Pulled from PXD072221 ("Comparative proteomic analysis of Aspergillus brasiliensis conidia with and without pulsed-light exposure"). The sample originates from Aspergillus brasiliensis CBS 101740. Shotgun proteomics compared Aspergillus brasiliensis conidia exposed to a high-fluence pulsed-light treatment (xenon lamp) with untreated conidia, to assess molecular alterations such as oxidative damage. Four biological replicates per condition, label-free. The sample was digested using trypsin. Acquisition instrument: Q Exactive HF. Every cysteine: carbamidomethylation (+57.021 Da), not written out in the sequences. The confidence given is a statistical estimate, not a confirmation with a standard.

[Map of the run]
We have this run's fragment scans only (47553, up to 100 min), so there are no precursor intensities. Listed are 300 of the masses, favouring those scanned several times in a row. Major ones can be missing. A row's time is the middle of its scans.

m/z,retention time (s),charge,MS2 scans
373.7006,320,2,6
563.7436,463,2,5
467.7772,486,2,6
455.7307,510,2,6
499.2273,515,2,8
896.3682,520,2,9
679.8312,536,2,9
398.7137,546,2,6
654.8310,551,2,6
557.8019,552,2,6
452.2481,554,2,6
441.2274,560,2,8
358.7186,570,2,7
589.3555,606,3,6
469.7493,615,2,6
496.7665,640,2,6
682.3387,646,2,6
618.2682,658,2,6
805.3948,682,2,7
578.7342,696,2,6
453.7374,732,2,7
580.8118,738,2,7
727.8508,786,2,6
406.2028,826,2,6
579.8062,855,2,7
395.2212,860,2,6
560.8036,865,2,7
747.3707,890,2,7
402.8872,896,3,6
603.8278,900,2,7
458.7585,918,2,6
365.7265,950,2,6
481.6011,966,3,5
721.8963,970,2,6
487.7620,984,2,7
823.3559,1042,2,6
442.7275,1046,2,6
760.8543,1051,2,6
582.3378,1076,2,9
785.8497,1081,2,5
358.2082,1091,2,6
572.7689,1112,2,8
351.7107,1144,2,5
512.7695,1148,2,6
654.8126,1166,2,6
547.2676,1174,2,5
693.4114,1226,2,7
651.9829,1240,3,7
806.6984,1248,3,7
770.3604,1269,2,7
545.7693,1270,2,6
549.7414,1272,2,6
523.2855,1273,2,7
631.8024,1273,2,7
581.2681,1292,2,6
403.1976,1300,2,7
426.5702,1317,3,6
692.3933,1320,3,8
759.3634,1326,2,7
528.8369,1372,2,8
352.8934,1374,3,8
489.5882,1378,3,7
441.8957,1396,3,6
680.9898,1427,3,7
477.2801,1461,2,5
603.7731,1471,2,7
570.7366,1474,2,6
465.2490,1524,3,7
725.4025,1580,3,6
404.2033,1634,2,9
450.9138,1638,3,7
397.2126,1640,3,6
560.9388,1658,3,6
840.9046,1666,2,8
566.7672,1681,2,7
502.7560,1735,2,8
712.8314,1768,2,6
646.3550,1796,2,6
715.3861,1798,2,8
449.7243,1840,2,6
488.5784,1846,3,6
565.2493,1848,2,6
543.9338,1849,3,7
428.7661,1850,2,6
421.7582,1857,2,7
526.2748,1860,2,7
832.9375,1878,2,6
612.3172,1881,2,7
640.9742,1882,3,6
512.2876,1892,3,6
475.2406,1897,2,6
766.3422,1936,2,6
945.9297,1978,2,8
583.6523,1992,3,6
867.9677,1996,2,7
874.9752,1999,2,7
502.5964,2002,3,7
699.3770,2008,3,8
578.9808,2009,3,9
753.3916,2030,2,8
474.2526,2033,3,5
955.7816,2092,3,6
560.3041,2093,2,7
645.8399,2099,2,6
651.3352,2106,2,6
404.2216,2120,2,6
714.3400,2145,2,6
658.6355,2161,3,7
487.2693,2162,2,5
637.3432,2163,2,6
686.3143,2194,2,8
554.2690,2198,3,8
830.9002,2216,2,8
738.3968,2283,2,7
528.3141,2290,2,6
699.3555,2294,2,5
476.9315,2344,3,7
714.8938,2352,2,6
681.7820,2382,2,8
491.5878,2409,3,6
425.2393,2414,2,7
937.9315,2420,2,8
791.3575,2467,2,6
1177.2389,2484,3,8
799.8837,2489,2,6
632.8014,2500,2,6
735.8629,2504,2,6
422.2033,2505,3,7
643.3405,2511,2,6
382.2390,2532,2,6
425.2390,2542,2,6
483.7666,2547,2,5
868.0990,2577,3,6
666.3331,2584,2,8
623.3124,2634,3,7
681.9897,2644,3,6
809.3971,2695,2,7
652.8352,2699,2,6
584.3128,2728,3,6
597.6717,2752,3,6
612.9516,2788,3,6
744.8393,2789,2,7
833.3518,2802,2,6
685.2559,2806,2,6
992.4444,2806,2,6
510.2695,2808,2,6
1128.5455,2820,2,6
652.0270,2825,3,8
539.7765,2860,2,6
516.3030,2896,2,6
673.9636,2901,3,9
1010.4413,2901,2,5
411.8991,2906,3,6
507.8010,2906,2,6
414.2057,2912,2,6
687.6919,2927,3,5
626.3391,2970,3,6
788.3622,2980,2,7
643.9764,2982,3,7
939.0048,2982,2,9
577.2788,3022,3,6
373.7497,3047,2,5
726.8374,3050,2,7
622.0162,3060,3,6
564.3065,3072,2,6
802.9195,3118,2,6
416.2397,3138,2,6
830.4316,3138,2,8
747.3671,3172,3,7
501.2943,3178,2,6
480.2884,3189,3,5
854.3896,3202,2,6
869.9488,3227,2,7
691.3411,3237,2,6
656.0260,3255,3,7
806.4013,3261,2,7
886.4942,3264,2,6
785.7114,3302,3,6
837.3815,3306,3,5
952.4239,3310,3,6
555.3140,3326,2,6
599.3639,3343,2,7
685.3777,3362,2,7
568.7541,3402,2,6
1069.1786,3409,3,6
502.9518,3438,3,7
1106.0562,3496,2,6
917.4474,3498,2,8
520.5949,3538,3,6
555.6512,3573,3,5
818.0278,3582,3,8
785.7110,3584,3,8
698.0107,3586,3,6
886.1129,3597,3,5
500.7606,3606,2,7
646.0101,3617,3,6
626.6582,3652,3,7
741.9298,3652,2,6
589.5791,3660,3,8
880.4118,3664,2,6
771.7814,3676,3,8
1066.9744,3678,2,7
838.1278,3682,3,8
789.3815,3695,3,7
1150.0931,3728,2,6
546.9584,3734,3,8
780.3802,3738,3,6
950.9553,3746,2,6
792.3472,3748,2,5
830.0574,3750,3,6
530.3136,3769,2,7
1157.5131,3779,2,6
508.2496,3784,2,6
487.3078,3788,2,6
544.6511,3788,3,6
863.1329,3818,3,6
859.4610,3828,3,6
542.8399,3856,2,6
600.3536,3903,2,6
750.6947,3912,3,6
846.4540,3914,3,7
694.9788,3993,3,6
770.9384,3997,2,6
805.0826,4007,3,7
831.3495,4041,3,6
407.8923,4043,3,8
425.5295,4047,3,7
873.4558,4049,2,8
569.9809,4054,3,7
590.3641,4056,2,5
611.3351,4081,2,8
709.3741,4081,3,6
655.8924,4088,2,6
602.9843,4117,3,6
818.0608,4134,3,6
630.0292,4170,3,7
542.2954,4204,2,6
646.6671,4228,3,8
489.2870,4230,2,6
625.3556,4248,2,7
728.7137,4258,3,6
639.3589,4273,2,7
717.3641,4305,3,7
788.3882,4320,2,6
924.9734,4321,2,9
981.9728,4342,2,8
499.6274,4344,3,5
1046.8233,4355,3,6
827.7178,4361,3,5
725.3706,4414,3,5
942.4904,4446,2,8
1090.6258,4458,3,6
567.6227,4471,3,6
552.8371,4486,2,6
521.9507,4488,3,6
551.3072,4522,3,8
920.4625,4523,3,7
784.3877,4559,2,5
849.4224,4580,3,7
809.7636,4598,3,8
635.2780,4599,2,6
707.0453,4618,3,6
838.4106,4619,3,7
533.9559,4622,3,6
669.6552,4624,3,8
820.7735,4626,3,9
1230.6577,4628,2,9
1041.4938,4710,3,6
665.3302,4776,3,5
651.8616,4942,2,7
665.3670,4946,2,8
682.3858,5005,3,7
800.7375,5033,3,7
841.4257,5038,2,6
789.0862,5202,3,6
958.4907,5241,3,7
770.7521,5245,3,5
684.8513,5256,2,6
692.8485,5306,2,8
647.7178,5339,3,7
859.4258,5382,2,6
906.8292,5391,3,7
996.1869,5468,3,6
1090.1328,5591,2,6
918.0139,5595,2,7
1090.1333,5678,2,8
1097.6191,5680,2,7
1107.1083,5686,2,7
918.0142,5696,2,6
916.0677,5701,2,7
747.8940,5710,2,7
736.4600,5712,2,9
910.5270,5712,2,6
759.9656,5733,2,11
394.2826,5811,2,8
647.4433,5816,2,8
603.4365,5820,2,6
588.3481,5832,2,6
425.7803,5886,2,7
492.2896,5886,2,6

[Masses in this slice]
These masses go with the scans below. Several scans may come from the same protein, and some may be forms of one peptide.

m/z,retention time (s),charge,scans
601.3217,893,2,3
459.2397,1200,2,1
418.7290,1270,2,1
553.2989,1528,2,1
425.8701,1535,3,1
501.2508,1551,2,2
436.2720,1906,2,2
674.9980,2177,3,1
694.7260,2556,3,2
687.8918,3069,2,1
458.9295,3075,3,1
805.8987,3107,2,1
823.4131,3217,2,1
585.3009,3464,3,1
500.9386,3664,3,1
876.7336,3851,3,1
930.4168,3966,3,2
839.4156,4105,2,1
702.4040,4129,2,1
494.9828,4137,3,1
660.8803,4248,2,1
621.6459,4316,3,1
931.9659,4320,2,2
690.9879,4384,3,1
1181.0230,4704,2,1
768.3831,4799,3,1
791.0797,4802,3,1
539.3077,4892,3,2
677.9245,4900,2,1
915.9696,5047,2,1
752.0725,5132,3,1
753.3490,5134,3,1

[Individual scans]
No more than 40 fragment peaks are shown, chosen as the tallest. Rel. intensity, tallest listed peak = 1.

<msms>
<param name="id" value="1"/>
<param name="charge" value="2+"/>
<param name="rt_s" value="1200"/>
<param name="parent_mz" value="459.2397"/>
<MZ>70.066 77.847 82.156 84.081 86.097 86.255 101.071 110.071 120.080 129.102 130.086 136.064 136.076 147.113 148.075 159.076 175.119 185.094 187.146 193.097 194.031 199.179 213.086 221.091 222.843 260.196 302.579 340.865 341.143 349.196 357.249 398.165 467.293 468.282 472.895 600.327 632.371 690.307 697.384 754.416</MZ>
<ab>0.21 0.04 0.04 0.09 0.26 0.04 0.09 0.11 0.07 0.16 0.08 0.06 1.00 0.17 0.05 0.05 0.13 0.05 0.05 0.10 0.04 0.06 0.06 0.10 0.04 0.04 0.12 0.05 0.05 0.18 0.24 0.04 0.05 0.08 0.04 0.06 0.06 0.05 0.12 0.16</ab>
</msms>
Sequences that fit:
* YGPDQPLK (99%)
From: Adenosylhomocysteinase (ASPBRDRAFT_523937, A0A1L9UR08)
Ions assigned:
m/z 70.07: imm. P
m/z 84.08: imm. K-NH3
m/z 86.10: imm. L/I
m/z 101.07: imm. Q
m/z 129.10: y1-H2O
m/z 130.09: y1-NH3
m/z 136.08: imm. Y
m/z 147.11: y1
m/z 193.10: a2
m/z 213.09: internal PD
m/z 221.09: b2
m/z 260.20: y2
m/z 341.14: internal PDQ
m/z 349.20: y6++
m/z 357.25: y3
m/z 398.17: internal GPDQ
m/z 467.29: y4-H2O
m/z 468.28: y4-NH3
m/z 600.33: y5
m/z 697.38: y6
m/z 754.42: y7

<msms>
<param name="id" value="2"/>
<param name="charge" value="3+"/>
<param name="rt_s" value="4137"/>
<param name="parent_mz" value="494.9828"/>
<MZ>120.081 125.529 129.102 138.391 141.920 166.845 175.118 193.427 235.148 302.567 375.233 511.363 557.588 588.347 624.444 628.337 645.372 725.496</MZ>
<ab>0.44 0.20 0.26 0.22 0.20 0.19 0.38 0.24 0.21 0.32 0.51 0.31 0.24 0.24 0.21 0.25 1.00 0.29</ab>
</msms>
Sequences that fit:
* KLVGLLTLGNVLSR (99%)
From: Cystathionine beta-synthase (ASPBRDRAFT_135619, A0A1L9U784)
Ions assigned:
m/z 175.12: y1
m/z 375.23: y3
m/z 511.36: b5
m/z 588.35: y5
m/z 624.44: b6
m/z 628.34: y6-NH3
m/z 645.37: y6
m/z 725.50: b7

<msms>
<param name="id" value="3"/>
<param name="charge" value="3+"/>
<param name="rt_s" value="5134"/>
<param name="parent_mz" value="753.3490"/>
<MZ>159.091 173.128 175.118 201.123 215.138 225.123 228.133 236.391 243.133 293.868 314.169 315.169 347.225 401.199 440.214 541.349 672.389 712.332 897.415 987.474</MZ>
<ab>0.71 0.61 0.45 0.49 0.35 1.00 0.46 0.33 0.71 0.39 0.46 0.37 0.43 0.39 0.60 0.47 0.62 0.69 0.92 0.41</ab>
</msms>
Sequences that fit:
* (+42.01)-SLASGVSITDECVNAFNEFR (90%)
From: Cofilin (ASPBRDRAFT_24854, A0A1L9UZQ5)
Ions assigned:
m/z 173.13: internal SI-CO
m/z 175.12: y1
m/z 201.12: internal SI
m/z 215.14: a2
m/z 225.12: b2-H2O
m/z 243.13: b2
m/z 314.17: b3
m/z 401.20: b4
m/z 440.21: b5-H2O
m/z 712.33: y5
m/z 897.42: y7

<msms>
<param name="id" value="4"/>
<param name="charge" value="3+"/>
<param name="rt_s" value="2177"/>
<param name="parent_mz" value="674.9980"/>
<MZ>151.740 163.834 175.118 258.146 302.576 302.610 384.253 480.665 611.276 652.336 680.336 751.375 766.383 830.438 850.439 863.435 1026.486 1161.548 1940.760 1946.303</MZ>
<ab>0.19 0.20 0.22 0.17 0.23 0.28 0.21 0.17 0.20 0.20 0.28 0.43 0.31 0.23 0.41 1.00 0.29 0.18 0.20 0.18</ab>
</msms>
Sequences that fit:
* EVAHATAAVM(+15.99)YPNTGATFR (90%)
From: MHD domain-containing protein (ASPBRDRAFT_53717, A0A1L9UPM9)
Ions assigned:
m/z 175.12: y1
m/z 652.34: y6
m/z 680.34: b7
m/z 751.38: b8
m/z 766.38: y7
m/z 850.44: b9
m/z 863.44: y8
m/z 1026.49: y9

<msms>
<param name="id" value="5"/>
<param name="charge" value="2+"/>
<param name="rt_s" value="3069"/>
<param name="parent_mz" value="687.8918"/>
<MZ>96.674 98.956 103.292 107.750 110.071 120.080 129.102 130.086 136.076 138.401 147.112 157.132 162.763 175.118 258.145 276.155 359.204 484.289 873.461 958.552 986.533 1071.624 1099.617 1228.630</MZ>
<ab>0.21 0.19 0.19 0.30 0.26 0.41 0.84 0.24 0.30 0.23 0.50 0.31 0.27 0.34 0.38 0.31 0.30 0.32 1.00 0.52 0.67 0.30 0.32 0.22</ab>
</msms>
Sequences that fit:
* VRLDNFQILEK (99%)
From: MHD domain-containing protein (ASPBRDRAFT_53717, A0A1L9UPM9)
Ions assigned:
m/z 120.08: imm. F
m/z 129.10: y1-H2O
m/z 130.09: y1-NH3
m/z 147.11: y1
m/z 258.15: y2-H2O
m/z 276.16: y2
m/z 484.29: b4
m/z 873.46: b7
m/z 986.53: b8
m/z 1071.62: a9
m/z 1099.62: b9

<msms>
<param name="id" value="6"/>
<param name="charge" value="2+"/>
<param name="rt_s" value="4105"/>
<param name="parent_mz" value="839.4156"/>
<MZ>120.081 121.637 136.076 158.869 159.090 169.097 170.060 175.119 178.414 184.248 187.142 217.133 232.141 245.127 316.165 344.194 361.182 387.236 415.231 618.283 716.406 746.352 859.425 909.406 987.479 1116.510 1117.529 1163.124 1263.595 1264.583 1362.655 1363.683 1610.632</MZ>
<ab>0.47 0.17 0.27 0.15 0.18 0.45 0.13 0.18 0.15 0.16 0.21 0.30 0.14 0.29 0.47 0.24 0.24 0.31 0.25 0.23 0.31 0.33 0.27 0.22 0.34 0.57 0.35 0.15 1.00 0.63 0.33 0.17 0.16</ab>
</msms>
Sequences that fit:
* APFVFEQLQAADEGR (99%)
From: MHD domain-containing protein (ASPBRDRAFT_53717, A0A1L9UPM9)
Ions assigned:
m/z 120.08: imm. F
m/z 169.10: b2
m/z 175.12: y1
m/z 217.13: internal PF-CO
m/z 232.14: y2
m/z 245.13: internal PF
m/z 316.17: b3
m/z 344.19: internal PFV
m/z 361.18: y3
m/z 387.24: a4
m/z 415.23: b4
m/z 618.28: y6
m/z 859.43: y8
m/z 987.48: y9
m/z 1263.60: y11
m/z 1362.66: y12

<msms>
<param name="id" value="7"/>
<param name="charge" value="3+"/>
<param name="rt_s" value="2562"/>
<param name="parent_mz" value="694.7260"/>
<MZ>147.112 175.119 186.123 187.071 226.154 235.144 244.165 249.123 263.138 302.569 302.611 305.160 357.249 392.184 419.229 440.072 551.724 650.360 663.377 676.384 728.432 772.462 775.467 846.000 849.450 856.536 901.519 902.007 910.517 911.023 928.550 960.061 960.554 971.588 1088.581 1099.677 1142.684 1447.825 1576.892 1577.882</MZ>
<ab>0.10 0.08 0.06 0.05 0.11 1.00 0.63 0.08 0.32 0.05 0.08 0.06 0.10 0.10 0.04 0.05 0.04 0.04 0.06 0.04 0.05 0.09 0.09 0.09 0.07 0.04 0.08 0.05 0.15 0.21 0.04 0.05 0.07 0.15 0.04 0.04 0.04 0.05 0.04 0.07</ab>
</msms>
Sequences that fit:
* YVEFGTTGKKPVGVYVLPK (99%)
From: Adenosylhomocysteinase (ASPBRDRAFT_523937, A0A1L9UR08)
Ions assigned:
m/z 147.11: y1
m/z 186.12: internal GK
m/z 226.15: y2-H2O
m/z 235.14: a2
m/z 244.17: y2
m/z 263.14: b2
m/z 357.25: y3
m/z 392.18: b3
m/z 419.23: internal VGVY
m/z 772.46: y15++
m/z 775.47: y7
m/z 846.00: y16++
m/z 901.52: y17-H2O++
m/z 902.01: y17-NH3++
m/z 910.52: y17++
m/z 911.02: y17++ isotope
m/z 971.59: y9
m/z 1099.68: y10

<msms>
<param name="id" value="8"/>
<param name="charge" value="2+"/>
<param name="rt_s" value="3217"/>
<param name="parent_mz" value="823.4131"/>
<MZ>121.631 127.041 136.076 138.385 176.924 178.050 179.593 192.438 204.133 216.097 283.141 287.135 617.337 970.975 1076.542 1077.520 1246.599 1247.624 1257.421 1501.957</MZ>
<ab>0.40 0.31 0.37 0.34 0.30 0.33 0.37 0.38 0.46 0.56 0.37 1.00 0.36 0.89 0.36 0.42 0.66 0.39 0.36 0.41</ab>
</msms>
Sequences that fit:
* SGAAITENGDLVQWGK (90%)
From: Mitochondrial protein Fmp25 (ASPBRDRAFT_51792, A0A1L9UWX3)
Ions assigned:
m/z 204.13: y2
m/z 216.10: b3
m/z 287.14: b4
m/z 617.34: y5
m/z 1246.60: y11

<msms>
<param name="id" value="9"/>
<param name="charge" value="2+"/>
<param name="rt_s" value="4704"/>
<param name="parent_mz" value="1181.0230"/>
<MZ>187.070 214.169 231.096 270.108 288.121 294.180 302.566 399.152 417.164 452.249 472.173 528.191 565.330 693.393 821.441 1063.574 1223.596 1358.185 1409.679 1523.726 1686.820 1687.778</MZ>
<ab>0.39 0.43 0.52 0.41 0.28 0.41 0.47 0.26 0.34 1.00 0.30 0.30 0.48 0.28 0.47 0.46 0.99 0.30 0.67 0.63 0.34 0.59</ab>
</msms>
Sequences that fit:
* GETEEEYNWCLEQQLSAFK (99%)
From: Adenosylhomocysteinase (ASPBRDRAFT_523937, A0A1L9UR08)
Ions assigned:
m/z 187.07: b2
m/z 231.10: internal ET
m/z 270.11: b3-H2O
m/z 288.12: b3
m/z 294.18: y2
m/z 399.15: b4-H2O
m/z 417.16: b4
m/z 452.25: y4
m/z 528.19: b5-H2O
m/z 565.33: y5
m/z 693.39: y6
m/z 821.44: y7
m/z 1063.57: y9
m/z 1223.60: y10
m/z 1409.68: y11
m/z 1523.73: y12
m/z 1686.82: y13

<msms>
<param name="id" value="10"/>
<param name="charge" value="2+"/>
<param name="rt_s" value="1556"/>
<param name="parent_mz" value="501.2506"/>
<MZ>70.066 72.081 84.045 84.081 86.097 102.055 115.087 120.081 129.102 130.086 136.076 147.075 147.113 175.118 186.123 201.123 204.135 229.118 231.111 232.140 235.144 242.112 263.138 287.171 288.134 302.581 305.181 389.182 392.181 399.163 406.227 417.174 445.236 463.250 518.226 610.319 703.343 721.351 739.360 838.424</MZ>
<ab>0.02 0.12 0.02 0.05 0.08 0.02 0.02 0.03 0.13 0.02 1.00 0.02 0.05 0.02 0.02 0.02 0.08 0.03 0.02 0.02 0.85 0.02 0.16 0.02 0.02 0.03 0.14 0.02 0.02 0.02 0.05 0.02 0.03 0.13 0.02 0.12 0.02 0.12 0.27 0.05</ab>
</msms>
Against scan 7, the neutral mass is about 1080.67 Da lighter. Recurring here: that scan's b2, b3 and y1.
Sequences that fit:
* YVEFGTTGK (99%)
From: Adenosylhomocysteinase (ASPBRDRAFT_523937, A0A1L9UR08)
Ions assigned:
m/z 72.08: imm. V
m/z 84.05: imm. E-H2O
m/z 84.08: imm. K-NH3
m/z 102.06: imm. E
m/z 120.08: imm. F
m/z 129.10: y1-H2O
m/z 130.09: y1-NH3
m/z 136.08: imm. Y
m/z 147.11: y1
m/z 186.12: y2-H2O
m/z 201.12: internal VE-CO
m/z 204.14: y2
m/z 229.12: internal VE
m/z 235.14: a2
m/z 263.14: b2
m/z 287.17: y3-H2O
m/z 305.18: y3
m/z 392.18: b3
m/z 406.23: y4
m/z 445.24: y5-H2O
m/z 463.25: y5
m/z 610.32: y6
m/z 721.35: y7-H2O
m/z 739.36: y7
m/z 838.42: y8

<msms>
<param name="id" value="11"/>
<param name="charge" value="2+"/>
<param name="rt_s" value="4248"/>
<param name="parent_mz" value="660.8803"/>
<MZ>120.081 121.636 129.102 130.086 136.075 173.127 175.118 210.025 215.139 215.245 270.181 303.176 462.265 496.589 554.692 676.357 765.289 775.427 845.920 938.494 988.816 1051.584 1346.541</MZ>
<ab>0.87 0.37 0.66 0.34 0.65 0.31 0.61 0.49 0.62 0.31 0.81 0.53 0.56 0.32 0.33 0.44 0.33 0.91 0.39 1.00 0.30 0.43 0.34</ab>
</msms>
Sequences that fit:
* LGVLYVVDSVTR (99%)
From: CID domain-containing protein (ASPBRDRAFT_272285, A0A1L9UCK1)
Ions assigned:
m/z 136.08: imm. Y
m/z 175.12: y1
m/z 270.18: b3
m/z 462.27: y4
m/z 676.36: y6
m/z 775.43: y7
m/z 938.49: y8
m/z 1051.58: y9

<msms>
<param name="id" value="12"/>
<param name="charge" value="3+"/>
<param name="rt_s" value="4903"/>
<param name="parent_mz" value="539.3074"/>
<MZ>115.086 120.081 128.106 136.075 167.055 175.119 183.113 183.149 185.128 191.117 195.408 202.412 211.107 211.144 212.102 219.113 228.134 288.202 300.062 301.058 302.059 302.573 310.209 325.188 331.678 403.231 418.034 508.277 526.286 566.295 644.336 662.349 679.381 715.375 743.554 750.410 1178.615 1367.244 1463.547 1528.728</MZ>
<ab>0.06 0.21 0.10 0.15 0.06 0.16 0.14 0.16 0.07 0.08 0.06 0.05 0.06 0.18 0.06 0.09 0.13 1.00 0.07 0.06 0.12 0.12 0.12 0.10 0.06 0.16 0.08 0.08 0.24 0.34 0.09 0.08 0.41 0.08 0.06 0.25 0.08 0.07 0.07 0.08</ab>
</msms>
Sequences that fit:
* LNPLVTDLALYDIR (99%)
From: Malate dehydrogenase (ASPBRDRAFT_29325, A0A1L9ULA4)
Ions assigned:
m/z 136.08: imm. Y
m/z 175.12: y1
m/z 183.15: internal PL-CO
m/z 185.13: internal LA
m/z 211.11: b2-NH3
m/z 211.14: internal PL
m/z 212.10: internal NP
m/z 228.13: b2
m/z 288.20: y2
m/z 325.19: b3
m/z 331.68: y5-NH3++
m/z 403.23: y3
m/z 526.29: internal PLVTD
m/z 566.30: y4
m/z 662.35: y5-NH3
m/z 679.38: y5
m/z 750.41: y6

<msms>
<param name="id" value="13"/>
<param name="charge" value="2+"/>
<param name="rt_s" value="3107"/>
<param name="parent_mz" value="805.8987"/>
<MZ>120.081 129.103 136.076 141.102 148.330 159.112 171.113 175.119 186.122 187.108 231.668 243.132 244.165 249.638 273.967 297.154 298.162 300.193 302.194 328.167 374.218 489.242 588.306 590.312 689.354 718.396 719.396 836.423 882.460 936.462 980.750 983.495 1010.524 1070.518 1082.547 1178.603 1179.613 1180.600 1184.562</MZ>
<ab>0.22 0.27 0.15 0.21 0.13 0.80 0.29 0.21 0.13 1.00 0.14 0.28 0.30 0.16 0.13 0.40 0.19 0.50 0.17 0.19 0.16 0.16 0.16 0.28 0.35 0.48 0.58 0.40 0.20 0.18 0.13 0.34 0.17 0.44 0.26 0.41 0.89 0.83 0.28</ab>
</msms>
Sequences that fit:
* VAAGGANSFFTVDAQR (99%)
From: Mitochondrial protein Fmp25 (ASPBRDRAFT_51792, A0A1L9UWX3)
Ions assigned:
m/z 120.08: imm. F
m/z 171.11: b2
m/z 175.12: y1
m/z 374.22: y3
m/z 489.24: y4
m/z 588.31: y5
m/z 689.35: y6
m/z 836.42: y7
m/z 983.50: y8
m/z 1070.52: y9
m/z 1184.56: y10

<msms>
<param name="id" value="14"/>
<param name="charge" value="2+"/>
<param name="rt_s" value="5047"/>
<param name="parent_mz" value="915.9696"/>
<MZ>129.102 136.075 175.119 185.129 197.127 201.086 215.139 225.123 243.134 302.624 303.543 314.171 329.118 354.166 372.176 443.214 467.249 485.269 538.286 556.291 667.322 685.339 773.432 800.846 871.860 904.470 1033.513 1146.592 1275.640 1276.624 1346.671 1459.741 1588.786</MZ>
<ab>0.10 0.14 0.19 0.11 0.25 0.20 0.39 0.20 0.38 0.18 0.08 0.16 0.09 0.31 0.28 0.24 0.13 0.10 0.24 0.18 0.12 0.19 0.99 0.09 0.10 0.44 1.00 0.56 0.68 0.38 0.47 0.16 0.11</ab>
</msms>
Sequences that fit:
* EIELAEIEMPGLMSIR (99%)
From: Adenosylhomocysteinase (ASPBRDRAFT_523937, A0A1L9UR08)
Ions assigned:
m/z 175.12: y1
m/z 185.13: internal LA
m/z 201.09: internal AE
m/z 215.14: a2
m/z 225.12: b2-H2O
m/z 243.13: b2
m/z 314.17: internal ELA
m/z 354.17: b3-H2O
m/z 372.18: b3
m/z 443.21: internal ELAE
m/z 467.25: b4-H2O
m/z 485.27: b4
m/z 538.29: b5-H2O
m/z 556.29: b5
m/z 667.32: b6-H2O
m/z 685.34: b6
m/z 773.43: y7
m/z 904.47: y8
m/z 1033.51: y9
m/z 1146.59: y10
m/z 1275.64: y11
m/z 1346.67: y12
m/z 1459.74: y13
m/z 1588.79: y14

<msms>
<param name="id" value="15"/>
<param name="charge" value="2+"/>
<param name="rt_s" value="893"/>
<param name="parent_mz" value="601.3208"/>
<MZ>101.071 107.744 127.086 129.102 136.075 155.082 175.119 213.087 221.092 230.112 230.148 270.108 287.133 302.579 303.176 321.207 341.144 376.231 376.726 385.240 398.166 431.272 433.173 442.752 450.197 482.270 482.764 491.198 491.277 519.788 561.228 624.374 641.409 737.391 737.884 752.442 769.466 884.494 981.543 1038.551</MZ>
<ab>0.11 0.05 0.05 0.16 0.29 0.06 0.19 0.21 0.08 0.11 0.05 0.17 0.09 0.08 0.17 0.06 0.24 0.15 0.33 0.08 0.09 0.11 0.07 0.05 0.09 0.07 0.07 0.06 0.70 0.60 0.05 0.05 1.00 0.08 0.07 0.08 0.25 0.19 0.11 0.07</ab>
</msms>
Relative to scan 1, this peptide measures about 284.16 Da heavier. The peaks in common include scan 1's b2. Moved by the same mass, divided by the ion's charge: scan 1's y1 to 431.27 (y4 here), y3 to 641.41 (y6 here), y5 to 884.49 (y8 here), y6 to 981.54 (y9 here), y6++ to 491.28 (y9++ here).
Sequences that fit:
* YGPDQPLKGAR (99%)
From: Adenosylhomocysteinase (ASPBRDRAFT_523937, A0A1L9UR08)
Ions assigned:
m/z 101.07: imm. Q
m/z 127.09: internal GP-CO
m/z 136.08: imm. Y
m/z 155.08: internal GP
m/z 175.12: y1
m/z 213.09: internal PD
m/z 221.09: b2
m/z 270.11: internal GPD
m/z 303.18: y3
m/z 321.21: y6++
m/z 341.14: internal PDQ
m/z 376.73: y7-NH3++
m/z 385.24: y7++
m/z 398.17: internal GPDQ
m/z 431.27: y4
m/z 433.17: b4
m/z 442.75: y8++
m/z 482.27: y9-H2O++
m/z 482.76: y9-NH3++
m/z 491.28: y9++
m/z 519.79: y10++
m/z 561.23: b5
m/z 624.37: y6-NH3
m/z 641.41: y6
m/z 752.44: y7-NH3
m/z 769.47: y7
m/z 884.49: y8
m/z 981.54: y9

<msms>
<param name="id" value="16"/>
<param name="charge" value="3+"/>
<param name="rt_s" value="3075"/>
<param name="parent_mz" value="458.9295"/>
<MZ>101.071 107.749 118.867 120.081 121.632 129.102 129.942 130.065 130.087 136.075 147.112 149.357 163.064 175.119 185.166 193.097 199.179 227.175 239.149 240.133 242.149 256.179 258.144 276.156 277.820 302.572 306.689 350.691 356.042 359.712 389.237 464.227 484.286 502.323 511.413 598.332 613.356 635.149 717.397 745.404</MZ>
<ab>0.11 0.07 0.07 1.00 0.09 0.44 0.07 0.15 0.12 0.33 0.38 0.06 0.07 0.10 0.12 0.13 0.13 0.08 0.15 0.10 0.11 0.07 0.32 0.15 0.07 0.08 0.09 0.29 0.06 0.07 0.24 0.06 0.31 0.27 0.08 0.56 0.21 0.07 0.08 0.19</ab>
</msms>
Same neutral mass as scan 5, in a different charge state and at about the same time. Recurring here: that scan's b4, y1 and y2.
Sequences that fit:
* VRLDNFQILEK (99%)
From: MHD domain-containing protein (ASPBRDRAFT_53717, A0A1L9UPM9)
Ions assigned:
m/z 101.07: imm. Q
m/z 120.08: b2-NH3++
m/z 129.10: y1-H2O
m/z 130.09: y1-NH3
m/z 147.11: y1
m/z 199.18: internal IL-CO
m/z 227.18: internal IL
m/z 239.15: b2-NH3
m/z 242.15: internal QI
m/z 256.18: b2
m/z 258.14: y2-H2O
m/z 276.16: y2
m/z 306.69: y5-H2O++
m/z 389.24: y3
m/z 484.29: b4
m/z 502.32: y4
m/z 598.33: b5
m/z 613.36: y5-NH3
m/z 745.40: b6

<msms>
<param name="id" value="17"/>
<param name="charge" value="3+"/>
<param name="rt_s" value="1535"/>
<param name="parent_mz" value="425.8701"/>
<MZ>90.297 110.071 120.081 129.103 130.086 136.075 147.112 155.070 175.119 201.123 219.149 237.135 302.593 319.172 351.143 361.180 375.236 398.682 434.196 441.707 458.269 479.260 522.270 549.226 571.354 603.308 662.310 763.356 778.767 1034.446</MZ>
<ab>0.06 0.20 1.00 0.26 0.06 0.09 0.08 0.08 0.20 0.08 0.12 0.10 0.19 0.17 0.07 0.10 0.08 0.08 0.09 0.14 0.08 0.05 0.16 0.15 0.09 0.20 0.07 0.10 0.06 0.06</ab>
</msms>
Sequences that fit:
* FEVHTIDDGSR (99%)
From: MHD domain-containing protein (ASPBRDRAFT_53717, A0A1L9UPM9)
Ions assigned:
m/z 110.07: imm. H
m/z 120.08: imm. F
m/z 175.12: y1
m/z 237.14: internal VH
m/z 319.17: y3
m/z 434.20: y4
m/z 441.71: y8-H2O++
m/z 549.23: y5
m/z 662.31: y6
m/z 763.36: y7

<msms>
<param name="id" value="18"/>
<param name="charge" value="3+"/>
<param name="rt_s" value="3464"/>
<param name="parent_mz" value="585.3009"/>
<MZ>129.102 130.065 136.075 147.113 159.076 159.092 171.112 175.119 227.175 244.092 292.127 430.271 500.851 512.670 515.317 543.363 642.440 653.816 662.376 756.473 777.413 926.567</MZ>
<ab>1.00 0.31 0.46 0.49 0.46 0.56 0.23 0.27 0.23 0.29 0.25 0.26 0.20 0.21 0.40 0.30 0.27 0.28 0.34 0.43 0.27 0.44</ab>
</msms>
Sequences that fit: unidentified

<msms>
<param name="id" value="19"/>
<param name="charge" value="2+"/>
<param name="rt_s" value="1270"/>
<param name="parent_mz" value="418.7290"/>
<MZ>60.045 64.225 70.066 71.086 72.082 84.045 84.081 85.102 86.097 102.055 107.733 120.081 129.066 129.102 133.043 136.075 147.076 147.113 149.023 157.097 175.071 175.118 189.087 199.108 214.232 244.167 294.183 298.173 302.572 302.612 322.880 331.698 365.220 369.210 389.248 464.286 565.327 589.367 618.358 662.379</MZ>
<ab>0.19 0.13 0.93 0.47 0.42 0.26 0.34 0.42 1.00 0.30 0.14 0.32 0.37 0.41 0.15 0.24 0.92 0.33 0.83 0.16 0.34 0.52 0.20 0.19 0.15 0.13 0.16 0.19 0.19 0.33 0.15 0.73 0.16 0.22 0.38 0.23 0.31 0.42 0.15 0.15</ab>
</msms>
Sequences that fit:
* SSPTVAFK (99%)
From: MHD domain-containing protein (ASPBRDRAFT_53717, A0A1L9UPM9)
Ions assigned:
m/z 60.05: a1
m/z 70.07: imm. P
m/z 72.08: imm. V
m/z 84.08: imm. K-NH3
m/z 120.08: imm. F
m/z 129.10: y1-H2O
m/z 147.08: a2
m/z 147.11: y1
m/z 175.07: b2
m/z 294.18: y2
m/z 331.70: y6++
m/z 365.22: y3
m/z 464.29: y4
m/z 565.33: y5
m/z 662.38: y6

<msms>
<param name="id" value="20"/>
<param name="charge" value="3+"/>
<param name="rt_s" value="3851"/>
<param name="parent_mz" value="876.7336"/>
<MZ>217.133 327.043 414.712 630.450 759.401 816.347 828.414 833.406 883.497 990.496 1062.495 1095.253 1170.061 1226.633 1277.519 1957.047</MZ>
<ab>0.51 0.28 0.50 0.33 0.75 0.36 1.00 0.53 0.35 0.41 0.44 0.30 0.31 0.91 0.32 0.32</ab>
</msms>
Sequences that fit:
* GSDPFADEEAGSHTPELQPSLEWK isolated at M+1 (60%)
From: MHD domain-containing protein (ASPBRDRAFT_53717, A0A1L9UPM9), if the peptide is right
Ions assigned:
m/z 759.40: y6
m/z 1062.50: y19++
m/z 1226.63: y10

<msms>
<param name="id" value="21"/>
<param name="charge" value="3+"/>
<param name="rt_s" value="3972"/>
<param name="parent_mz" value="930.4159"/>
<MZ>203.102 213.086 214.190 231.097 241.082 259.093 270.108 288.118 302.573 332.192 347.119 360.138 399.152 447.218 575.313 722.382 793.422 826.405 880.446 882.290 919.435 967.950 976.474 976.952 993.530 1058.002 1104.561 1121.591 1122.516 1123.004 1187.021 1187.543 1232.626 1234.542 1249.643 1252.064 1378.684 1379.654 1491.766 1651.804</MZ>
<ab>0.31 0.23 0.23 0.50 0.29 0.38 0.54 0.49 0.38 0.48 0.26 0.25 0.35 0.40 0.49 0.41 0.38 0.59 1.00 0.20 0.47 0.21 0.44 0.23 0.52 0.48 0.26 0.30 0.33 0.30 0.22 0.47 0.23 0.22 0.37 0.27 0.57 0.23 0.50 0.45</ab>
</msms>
Compared with scan 9, this peptide measures about 428.19 Da heavier. Recurring here: scan 9's b3. Moved by the same mass: scan 9's y2 to 722.38 (y6 here), y4 to 880.45 (y8 here), y5 to 993.53 (y9 here), y6 to 1121.59 (y10 here), y7 to 1249.64 (y11 here).
Sequences that fit:
* GETEEEYNWCLEQQLSAFKDGQK (99%)
From: Adenosylhomocysteinase (ASPBRDRAFT_523937, A0A1L9UR08)
Ions assigned:
m/z 203.10: internal ET-CO
m/z 213.09: internal ET-H2O
m/z 231.10: internal ET
m/z 241.08: internal EE-H2O
m/z 259.09: internal EE
m/z 270.11: b3-H2O
m/z 288.12: b3
m/z 332.19: y3
m/z 360.14: internal ETE
m/z 399.15: b4-H2O
m/z 447.22: y4
m/z 575.31: y5
m/z 722.38: y6
m/z 793.42: y7
m/z 826.41: y14++
m/z 880.45: y8
m/z 919.44: y15++
m/z 967.95: y16-NH3++
m/z 976.47: y16++
m/z 993.53: y9
m/z 1058.00: y17++
m/z 1104.56: y10-NH3
m/z 1121.59: y10
m/z 1122.52: y18++
m/z 1187.02: y19++
m/z 1232.63: y11-NH3
m/z 1249.64: y11
m/z 1378.68: y12
m/z 1491.77: y13
m/z 1651.80: y14

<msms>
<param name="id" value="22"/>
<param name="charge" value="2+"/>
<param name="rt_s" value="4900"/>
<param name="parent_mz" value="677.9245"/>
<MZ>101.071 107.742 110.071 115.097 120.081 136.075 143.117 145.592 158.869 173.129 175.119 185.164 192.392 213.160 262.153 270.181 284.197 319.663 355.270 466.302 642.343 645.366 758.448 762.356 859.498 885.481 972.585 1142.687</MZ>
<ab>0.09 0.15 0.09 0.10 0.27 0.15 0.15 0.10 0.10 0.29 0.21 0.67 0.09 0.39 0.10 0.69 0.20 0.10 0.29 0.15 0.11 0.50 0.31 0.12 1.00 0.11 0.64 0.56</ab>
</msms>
Sequences that fit:
* LVGLLTLGNVLSR (99%)
From: Cystathionine beta-synthase (ASPBRDRAFT_135619, A0A1L9U784)
Ions assigned:
m/z 175.12: y1
m/z 185.16: a2
m/z 213.16: b2
m/z 262.15: y2
m/z 270.18: b3
m/z 284.20: internal GLL
m/z 645.37: y6
m/z 758.45: y7
m/z 859.50: y8
m/z 972.59: y9
m/z 1142.69: y11

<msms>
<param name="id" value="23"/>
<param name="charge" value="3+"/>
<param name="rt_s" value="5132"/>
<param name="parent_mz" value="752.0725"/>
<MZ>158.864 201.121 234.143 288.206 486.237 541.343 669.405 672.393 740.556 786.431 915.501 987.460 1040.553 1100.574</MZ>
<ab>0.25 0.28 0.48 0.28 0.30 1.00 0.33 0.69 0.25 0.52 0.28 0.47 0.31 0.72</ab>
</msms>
Sequences that fit:
* KVWEELSDILEEIQPGVLR isolated at M+1 (85%)
* GAENLNLVETINSLNPLIDSK (5%)
Another sequence also explains some of the peaks.
From: Uncharacterized protein (ASPBRDRAFT_44618, A0A1L9UFL2)
Ions assigned under the best match:
m/z 288.21: y2
m/z 541.34: y5
m/z 669.41: y6
m/z 987.46: b8
m/z 1100.57: b9

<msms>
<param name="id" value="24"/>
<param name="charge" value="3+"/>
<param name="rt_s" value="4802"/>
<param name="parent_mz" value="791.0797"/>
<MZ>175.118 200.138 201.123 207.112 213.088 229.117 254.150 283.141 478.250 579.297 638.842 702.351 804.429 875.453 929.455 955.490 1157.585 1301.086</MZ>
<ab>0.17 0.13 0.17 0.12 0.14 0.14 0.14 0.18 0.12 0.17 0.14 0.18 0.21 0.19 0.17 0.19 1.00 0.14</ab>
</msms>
Sequences that fit:
* QEYPALLASLQPGQATSVLNDR (60%)
From: MHD domain-containing protein (ASPBRDRAFT_53717, A0A1L9UPM9), if the peptide is right
Ions assigned:
m/z 175.12: y1
m/z 201.12: internal SL
m/z 283.14: internal QPG
m/z 579.30: y11++
m/z 702.35: b6
m/z 875.45: y8
m/z 955.49: b9-H2O
m/z 1157.59: y11

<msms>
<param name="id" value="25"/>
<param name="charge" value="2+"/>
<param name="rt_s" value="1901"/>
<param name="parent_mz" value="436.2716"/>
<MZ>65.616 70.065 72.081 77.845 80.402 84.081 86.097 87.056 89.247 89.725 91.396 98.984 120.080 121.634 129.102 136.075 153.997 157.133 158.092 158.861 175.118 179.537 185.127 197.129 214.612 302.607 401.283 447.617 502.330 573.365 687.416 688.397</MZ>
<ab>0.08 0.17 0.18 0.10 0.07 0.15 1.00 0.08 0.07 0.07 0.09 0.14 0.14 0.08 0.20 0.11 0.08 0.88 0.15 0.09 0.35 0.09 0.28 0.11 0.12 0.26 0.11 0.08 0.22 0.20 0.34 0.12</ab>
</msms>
Sequences that fit:
* ALNATIIR (99%)
From: Cystathionine beta-synthase (ASPBRDRAFT_135619, A0A1L9U784)
Ions assigned:
m/z 86.10: imm. L/I
m/z 87.06: imm. N
m/z 157.13: a2
m/z 158.09: y1-NH3
m/z 175.12: y1
m/z 185.13: b2
m/z 401.28: y3
m/z 502.33: y4
m/z 573.37: y5
m/z 687.42: y6

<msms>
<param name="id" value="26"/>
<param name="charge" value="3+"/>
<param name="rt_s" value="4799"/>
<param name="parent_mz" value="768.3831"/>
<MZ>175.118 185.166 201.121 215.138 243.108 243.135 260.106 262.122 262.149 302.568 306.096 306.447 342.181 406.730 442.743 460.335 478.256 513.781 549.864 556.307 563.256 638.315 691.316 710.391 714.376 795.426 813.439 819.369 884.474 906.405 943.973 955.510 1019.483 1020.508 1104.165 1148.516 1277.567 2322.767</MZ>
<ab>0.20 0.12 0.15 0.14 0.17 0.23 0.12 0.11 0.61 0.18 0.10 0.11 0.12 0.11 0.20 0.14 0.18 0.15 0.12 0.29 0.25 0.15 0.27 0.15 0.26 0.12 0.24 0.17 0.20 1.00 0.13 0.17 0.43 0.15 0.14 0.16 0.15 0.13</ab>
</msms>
Sequences that fit:
* GADKLASAVAAAEEISQQWDSR (99%)
From: MHD domain-containing protein (ASPBRDRAFT_53717, A0A1L9UPM9)
Ions assigned:
m/z 175.12: y1
m/z 201.12: internal IS
m/z 243.14: b5++
m/z 262.15: y2
m/z 442.74: b10++
m/z 478.26: b11++
m/z 513.78: b12++
m/z 556.31: b6
m/z 563.26: y4
m/z 691.32: y5
m/z 714.38: b8
m/z 795.43: b9-H2O
m/z 813.44: b9
m/z 819.37: y6
m/z 884.47: b10
m/z 906.41: y7
m/z 955.51: b11
m/z 1019.48: y8
m/z 1148.52: y9
m/z 1277.57: y10

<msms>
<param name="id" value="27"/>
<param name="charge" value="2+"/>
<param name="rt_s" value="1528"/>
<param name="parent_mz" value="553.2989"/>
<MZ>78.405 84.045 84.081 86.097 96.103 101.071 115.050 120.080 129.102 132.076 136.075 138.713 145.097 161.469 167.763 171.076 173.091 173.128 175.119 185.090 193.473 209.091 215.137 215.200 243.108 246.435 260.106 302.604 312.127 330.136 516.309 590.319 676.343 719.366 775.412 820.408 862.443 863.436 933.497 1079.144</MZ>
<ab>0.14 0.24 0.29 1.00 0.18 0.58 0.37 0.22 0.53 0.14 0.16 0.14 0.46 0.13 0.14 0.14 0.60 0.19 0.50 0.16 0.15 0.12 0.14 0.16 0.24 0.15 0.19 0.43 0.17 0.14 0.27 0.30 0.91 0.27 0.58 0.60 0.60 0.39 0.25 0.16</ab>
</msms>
Sequences that fit:
* TALTESIQSR (98%)
From: Nop domain-containing protein (ASPBRDRAFT_41716, A0A1L9UQB8)
Ions assigned:
m/z 84.05: imm. E-H2O
m/z 86.10: imm. L/I
m/z 101.07: imm. Q
m/z 145.10: a2
m/z 173.09: b2
m/z 175.12: y1
m/z 590.32: y5
m/z 719.37: y6
m/z 820.41: y7
m/z 933.50: y8
Apparently also in the isolation window: GGQSVCVLER, charge 2, m/z 552.78; its peaks: b2 115.05, b3 243.11, y4 516.31, y5 676.34, y6 775.41, y7 862.44

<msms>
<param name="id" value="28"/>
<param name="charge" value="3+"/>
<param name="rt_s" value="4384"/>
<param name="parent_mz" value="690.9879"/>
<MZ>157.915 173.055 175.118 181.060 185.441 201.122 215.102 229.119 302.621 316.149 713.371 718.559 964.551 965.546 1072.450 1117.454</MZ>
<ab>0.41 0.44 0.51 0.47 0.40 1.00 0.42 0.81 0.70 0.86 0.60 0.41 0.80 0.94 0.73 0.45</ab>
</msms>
Sequences that fit:
* EVVVDEISQDEDYEVFR (90%)
From: Cofilin (ASPBRDRAFT_24854, A0A1L9UZQ5)
Ions assigned:
m/z 175.12: y1
m/z 201.12: a2
m/z 229.12: b2
m/z 713.37: y5
m/z 1072.45: y8

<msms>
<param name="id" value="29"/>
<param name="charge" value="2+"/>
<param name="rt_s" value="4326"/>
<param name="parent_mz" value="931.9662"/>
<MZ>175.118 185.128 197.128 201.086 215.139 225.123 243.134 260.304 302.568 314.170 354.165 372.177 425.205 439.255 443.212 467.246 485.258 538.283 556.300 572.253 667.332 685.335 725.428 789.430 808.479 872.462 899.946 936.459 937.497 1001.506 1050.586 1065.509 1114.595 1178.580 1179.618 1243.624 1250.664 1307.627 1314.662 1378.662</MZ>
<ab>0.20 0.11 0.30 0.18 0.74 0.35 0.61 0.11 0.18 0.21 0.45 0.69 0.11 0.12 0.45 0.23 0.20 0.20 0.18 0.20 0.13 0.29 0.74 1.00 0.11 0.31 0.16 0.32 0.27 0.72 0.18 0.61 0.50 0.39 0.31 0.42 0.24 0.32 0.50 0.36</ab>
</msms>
Relative to scan 14, this peptide measures about 31.99 Da heavier. Shared peaks include scan 14's b2, b3, b4, b5, b6 and y1. Moved by the same mass: scan 14's y8 to 936.46, y9 to 1065.51, y10 to 1178.58, y11 to 1307.63, y12 to 1378.66.
Sequences that fit:
* EIELAEIEM(+15.99)PGLM(+15.99)SIR (99%)
From: Adenosylhomocysteinase (ASPBRDRAFT_523937, A0A1L9UR08)
Ions assigned:
m/z 175.12: y1
m/z 185.13: internal LA
m/z 201.09: internal AE
m/z 215.14: a2
m/z 225.12: b2-H2O
m/z 243.13: b2
m/z 314.17: internal ELA
m/z 354.17: b3-H2O
m/z 372.18: b3
m/z 443.21: internal ELAE
m/z 467.25: b4-H2O
m/z 485.26: b4
m/z 538.28: b5-H2O
m/z 556.30: b5
m/z 667.33: b6-H2O
m/z 685.34: b6
m/z 725.43: y7-CH4SO
m/z 789.43: y7
m/z 872.46: y8-CH4SO
m/z 936.46: y8
m/z 1001.51: y9-CH4SO
m/z 1065.51: y9
m/z 1178.58: y10
m/z 1243.62: y11-CH4SO
m/z 1307.63: y11
m/z 1314.66: y12-CH4SO
m/z 1378.66: y12

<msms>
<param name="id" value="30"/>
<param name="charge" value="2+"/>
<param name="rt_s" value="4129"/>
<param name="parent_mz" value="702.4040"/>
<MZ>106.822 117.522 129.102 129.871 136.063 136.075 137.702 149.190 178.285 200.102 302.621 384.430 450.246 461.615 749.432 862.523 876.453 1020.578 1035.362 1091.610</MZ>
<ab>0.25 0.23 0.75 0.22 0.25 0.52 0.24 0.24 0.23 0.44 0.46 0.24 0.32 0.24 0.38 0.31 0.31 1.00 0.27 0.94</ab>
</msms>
Sequences that fit:
* AGAIASAIYQGLIR (90%)
From: Complex III subunit 9 (ASPBRDRAFT_141423, A0A1L9V1A4)
Ions assigned:
m/z 136.08: imm. Y
m/z 200.10: b3
m/z 749.43: y6
m/z 862.52: y7
m/z 1020.58: y9
m/z 1091.61: y10

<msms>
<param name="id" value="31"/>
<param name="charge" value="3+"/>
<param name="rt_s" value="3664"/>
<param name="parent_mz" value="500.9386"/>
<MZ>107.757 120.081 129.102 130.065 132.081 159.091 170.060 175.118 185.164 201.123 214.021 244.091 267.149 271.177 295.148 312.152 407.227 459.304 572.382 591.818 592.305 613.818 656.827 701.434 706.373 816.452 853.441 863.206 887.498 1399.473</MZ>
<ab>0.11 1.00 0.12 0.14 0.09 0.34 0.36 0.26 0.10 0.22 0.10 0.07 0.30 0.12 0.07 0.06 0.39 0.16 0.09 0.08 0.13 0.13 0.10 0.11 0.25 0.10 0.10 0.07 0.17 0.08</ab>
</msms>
Sequences that fit:
* SGLQDIADELGVKR (90%)
From: poly(A)-specific ribonuclease (ASPBRDRAFT_33190, A0A1L9UAF4)
Ions assigned:
m/z 175.12: y1
m/z 459.30: y4
m/z 572.38: y5
m/z 613.82: y11-NH3++
m/z 701.43: y6
m/z 816.45: y7
m/z 887.50: y8

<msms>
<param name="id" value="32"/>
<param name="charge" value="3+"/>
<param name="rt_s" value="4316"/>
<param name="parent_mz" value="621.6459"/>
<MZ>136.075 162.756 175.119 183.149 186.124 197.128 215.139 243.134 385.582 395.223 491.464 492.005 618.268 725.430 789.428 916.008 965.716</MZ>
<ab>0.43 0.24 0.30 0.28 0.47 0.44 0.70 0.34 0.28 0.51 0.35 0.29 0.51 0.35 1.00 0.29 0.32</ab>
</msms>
Same neutral mass as scan 29, at another charge and at about the same time. Recurring here: scan 29's b2, y1 and y7.
Sequences that fit:
* EIELAEIEM(+15.99)PGLM(+15.99)SIR (60%)
From: Adenosylhomocysteinase (ASPBRDRAFT_523937, A0A1L9UR08), if the peptide is right
Ions assigned:
m/z 175.12: y1
m/z 215.14: a2
m/z 243.13: b2
m/z 395.22: y7++
m/z 725.43: y7-CH4SO
m/z 789.43: y7

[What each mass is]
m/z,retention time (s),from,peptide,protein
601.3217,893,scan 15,YGPDQPLKGAR,Adenosylhomocysteinase (A0A1L9UR08)
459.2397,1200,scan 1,YGPDQPLK,Adenosylhomocysteinase (A0A1L9UR08)
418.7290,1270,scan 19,SSPTVAFK,MHD domain-containing protein (A0A1L9UPM9)
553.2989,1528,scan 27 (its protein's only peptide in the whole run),TALTESIQSR,Nop domain-containing protein (A0A1L9UQB8) (rests on one peptide)
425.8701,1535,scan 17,FEVHTIDDGSR,MHD domain-containing protein (A0A1L9UPM9)
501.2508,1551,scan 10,YVEFGTTGK,Adenosylhomocysteinase (A0A1L9UR08)
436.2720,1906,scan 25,ALNATIIR,Cystathionine beta-synthase (A0A1L9U784)
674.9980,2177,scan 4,EVAHATAAVM(+15.99)YPNTGATFR,MHD domain-containing protein (A0A1L9UPM9)
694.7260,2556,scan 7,YVEFGTTGKKPVGVYVLPK,Adenosylhomocysteinase (A0A1L9UR08)
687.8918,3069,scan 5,VRLDNFQILEK,MHD domain-containing protein (A0A1L9UPM9)
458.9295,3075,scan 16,VRLDNFQILEK,MHD domain-containing protein (A0A1L9UPM9)
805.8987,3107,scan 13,VAAGGANSFFTVDAQR,Mitochondrial protein Fmp25 (A0A1L9UWX3)
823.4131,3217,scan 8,SGAAITENGDLVQWGK,Mitochondrial protein Fmp25 (A0A1L9UWX3)
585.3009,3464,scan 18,unassigned,-
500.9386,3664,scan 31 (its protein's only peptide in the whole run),SGLQDIADELGVKR,poly(A)-specific ribonuclease (A0A1L9UAF4) (rests on one peptide)
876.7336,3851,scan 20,GSDPFADEEAGSHTPELQPSLEWK isolated at M+1 (uncertain),"MHD domain-containing protein (A0A1L9UPM9), if the peptide is right"
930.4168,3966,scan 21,GETEEEYNWCLEQQLSAFKDGQK,Adenosylhomocysteinase (A0A1L9UR08)
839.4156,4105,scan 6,APFVFEQLQAADEGR,MHD domain-containing protein (A0A1L9UPM9)
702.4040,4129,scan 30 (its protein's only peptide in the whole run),AGAIASAIYQGLIR,Complex III subunit 9 (A0A1L9V1A4) (rests on one peptide)
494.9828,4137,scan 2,KLVGLLTLGNVLSR,Cystathionine beta-synthase (A0A1L9U784)
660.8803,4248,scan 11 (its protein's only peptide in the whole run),LGVLYVVDSVTR,CID domain-containing protein (A0A1L9UCK1) (rests on one peptide)
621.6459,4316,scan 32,EIELAEIEM(+15.99)PGLM(+15.99)SIR (uncertain),"Adenosylhomocysteinase (A0A1L9UR08), if the peptide is right"
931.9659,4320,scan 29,EIELAEIEM(+15.99)PGLM(+15.99)SIR,Adenosylhomocysteinase (A0A1L9UR08)
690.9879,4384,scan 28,EVVVDEISQDEDYEVFR,Cofilin (A0A1L9UZQ5)
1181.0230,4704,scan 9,GETEEEYNWCLEQQLSAFK,Adenosylhomocysteinase (A0A1L9UR08)
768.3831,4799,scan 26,GADKLASAVAAAEEISQQWDSR,MHD domain-containing protein (A0A1L9UPM9)
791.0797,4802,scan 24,QEYPALLASLQPGQATSVLNDR (uncertain),"MHD domain-containing protein (A0A1L9UPM9), if the peptide is right"
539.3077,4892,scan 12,LNPLVTDLALYDIR,Malate dehydrogenase (A0A1L9ULA4)
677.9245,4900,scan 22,LVGLLTLGNVLSR,Cystathionine beta-synthase (A0A1L9U784)
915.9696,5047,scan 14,EIELAEIEMPGLMSIR,Adenosylhomocysteinase (A0A1L9UR08)
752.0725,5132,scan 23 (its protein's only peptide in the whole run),KVWEELSDILEEIQPGVLR isolated at M+1,Uncharacterized protein (A0A1L9UFL2) (rests on one peptide)
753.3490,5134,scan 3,(+42.01)-SLASGVSITDECVNAFNEFR,Cofilin (A0A1L9UZQ5)

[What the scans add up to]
- Scans 1, 7, 9, 10, 14, 15, 21 and 29: 7 peptides of Adenosylhomocysteinase (ASPBRDRAFT_523937, A0A1L9UR08). These scans cover residues 22-37, 40-50, 105-127 and 387-405 of its 449 residues. Scan 32 may belong here too.
- Scans 2, 22 and 25: 3 peptides of Cystathionine beta-synthase (ASPBRDRAFT_135619, A0A1L9U784). These scans cover residues 120-127 and 404-417 of its 532 residues.
- Scans 3 and 28: 2 peptides of Cofilin (ASPBRDRAFT_24854, A0A1L9UZQ5). These scans cover residues 2-21 and 44-60 of its 155 residues.
- Scans 4, 5, 6, 16, 17, 19 and 26: 6 peptides of MHD domain-containing protein (ASPBRDRAFT_53717, A0A1L9UPM9). These scans cover residues 151-187, 616-626, 660-667, 736-754 and 797-807 of its 860 residues. Scans 20 and 24 may belong here too.
- Scans 8 and 13: 2 peptides of Mitochondrial protein Fmp25 (ASPBRDRAFT_51792, A0A1L9UWX3). These scans cover residues 155-170 and 381-396 of its 576 residues.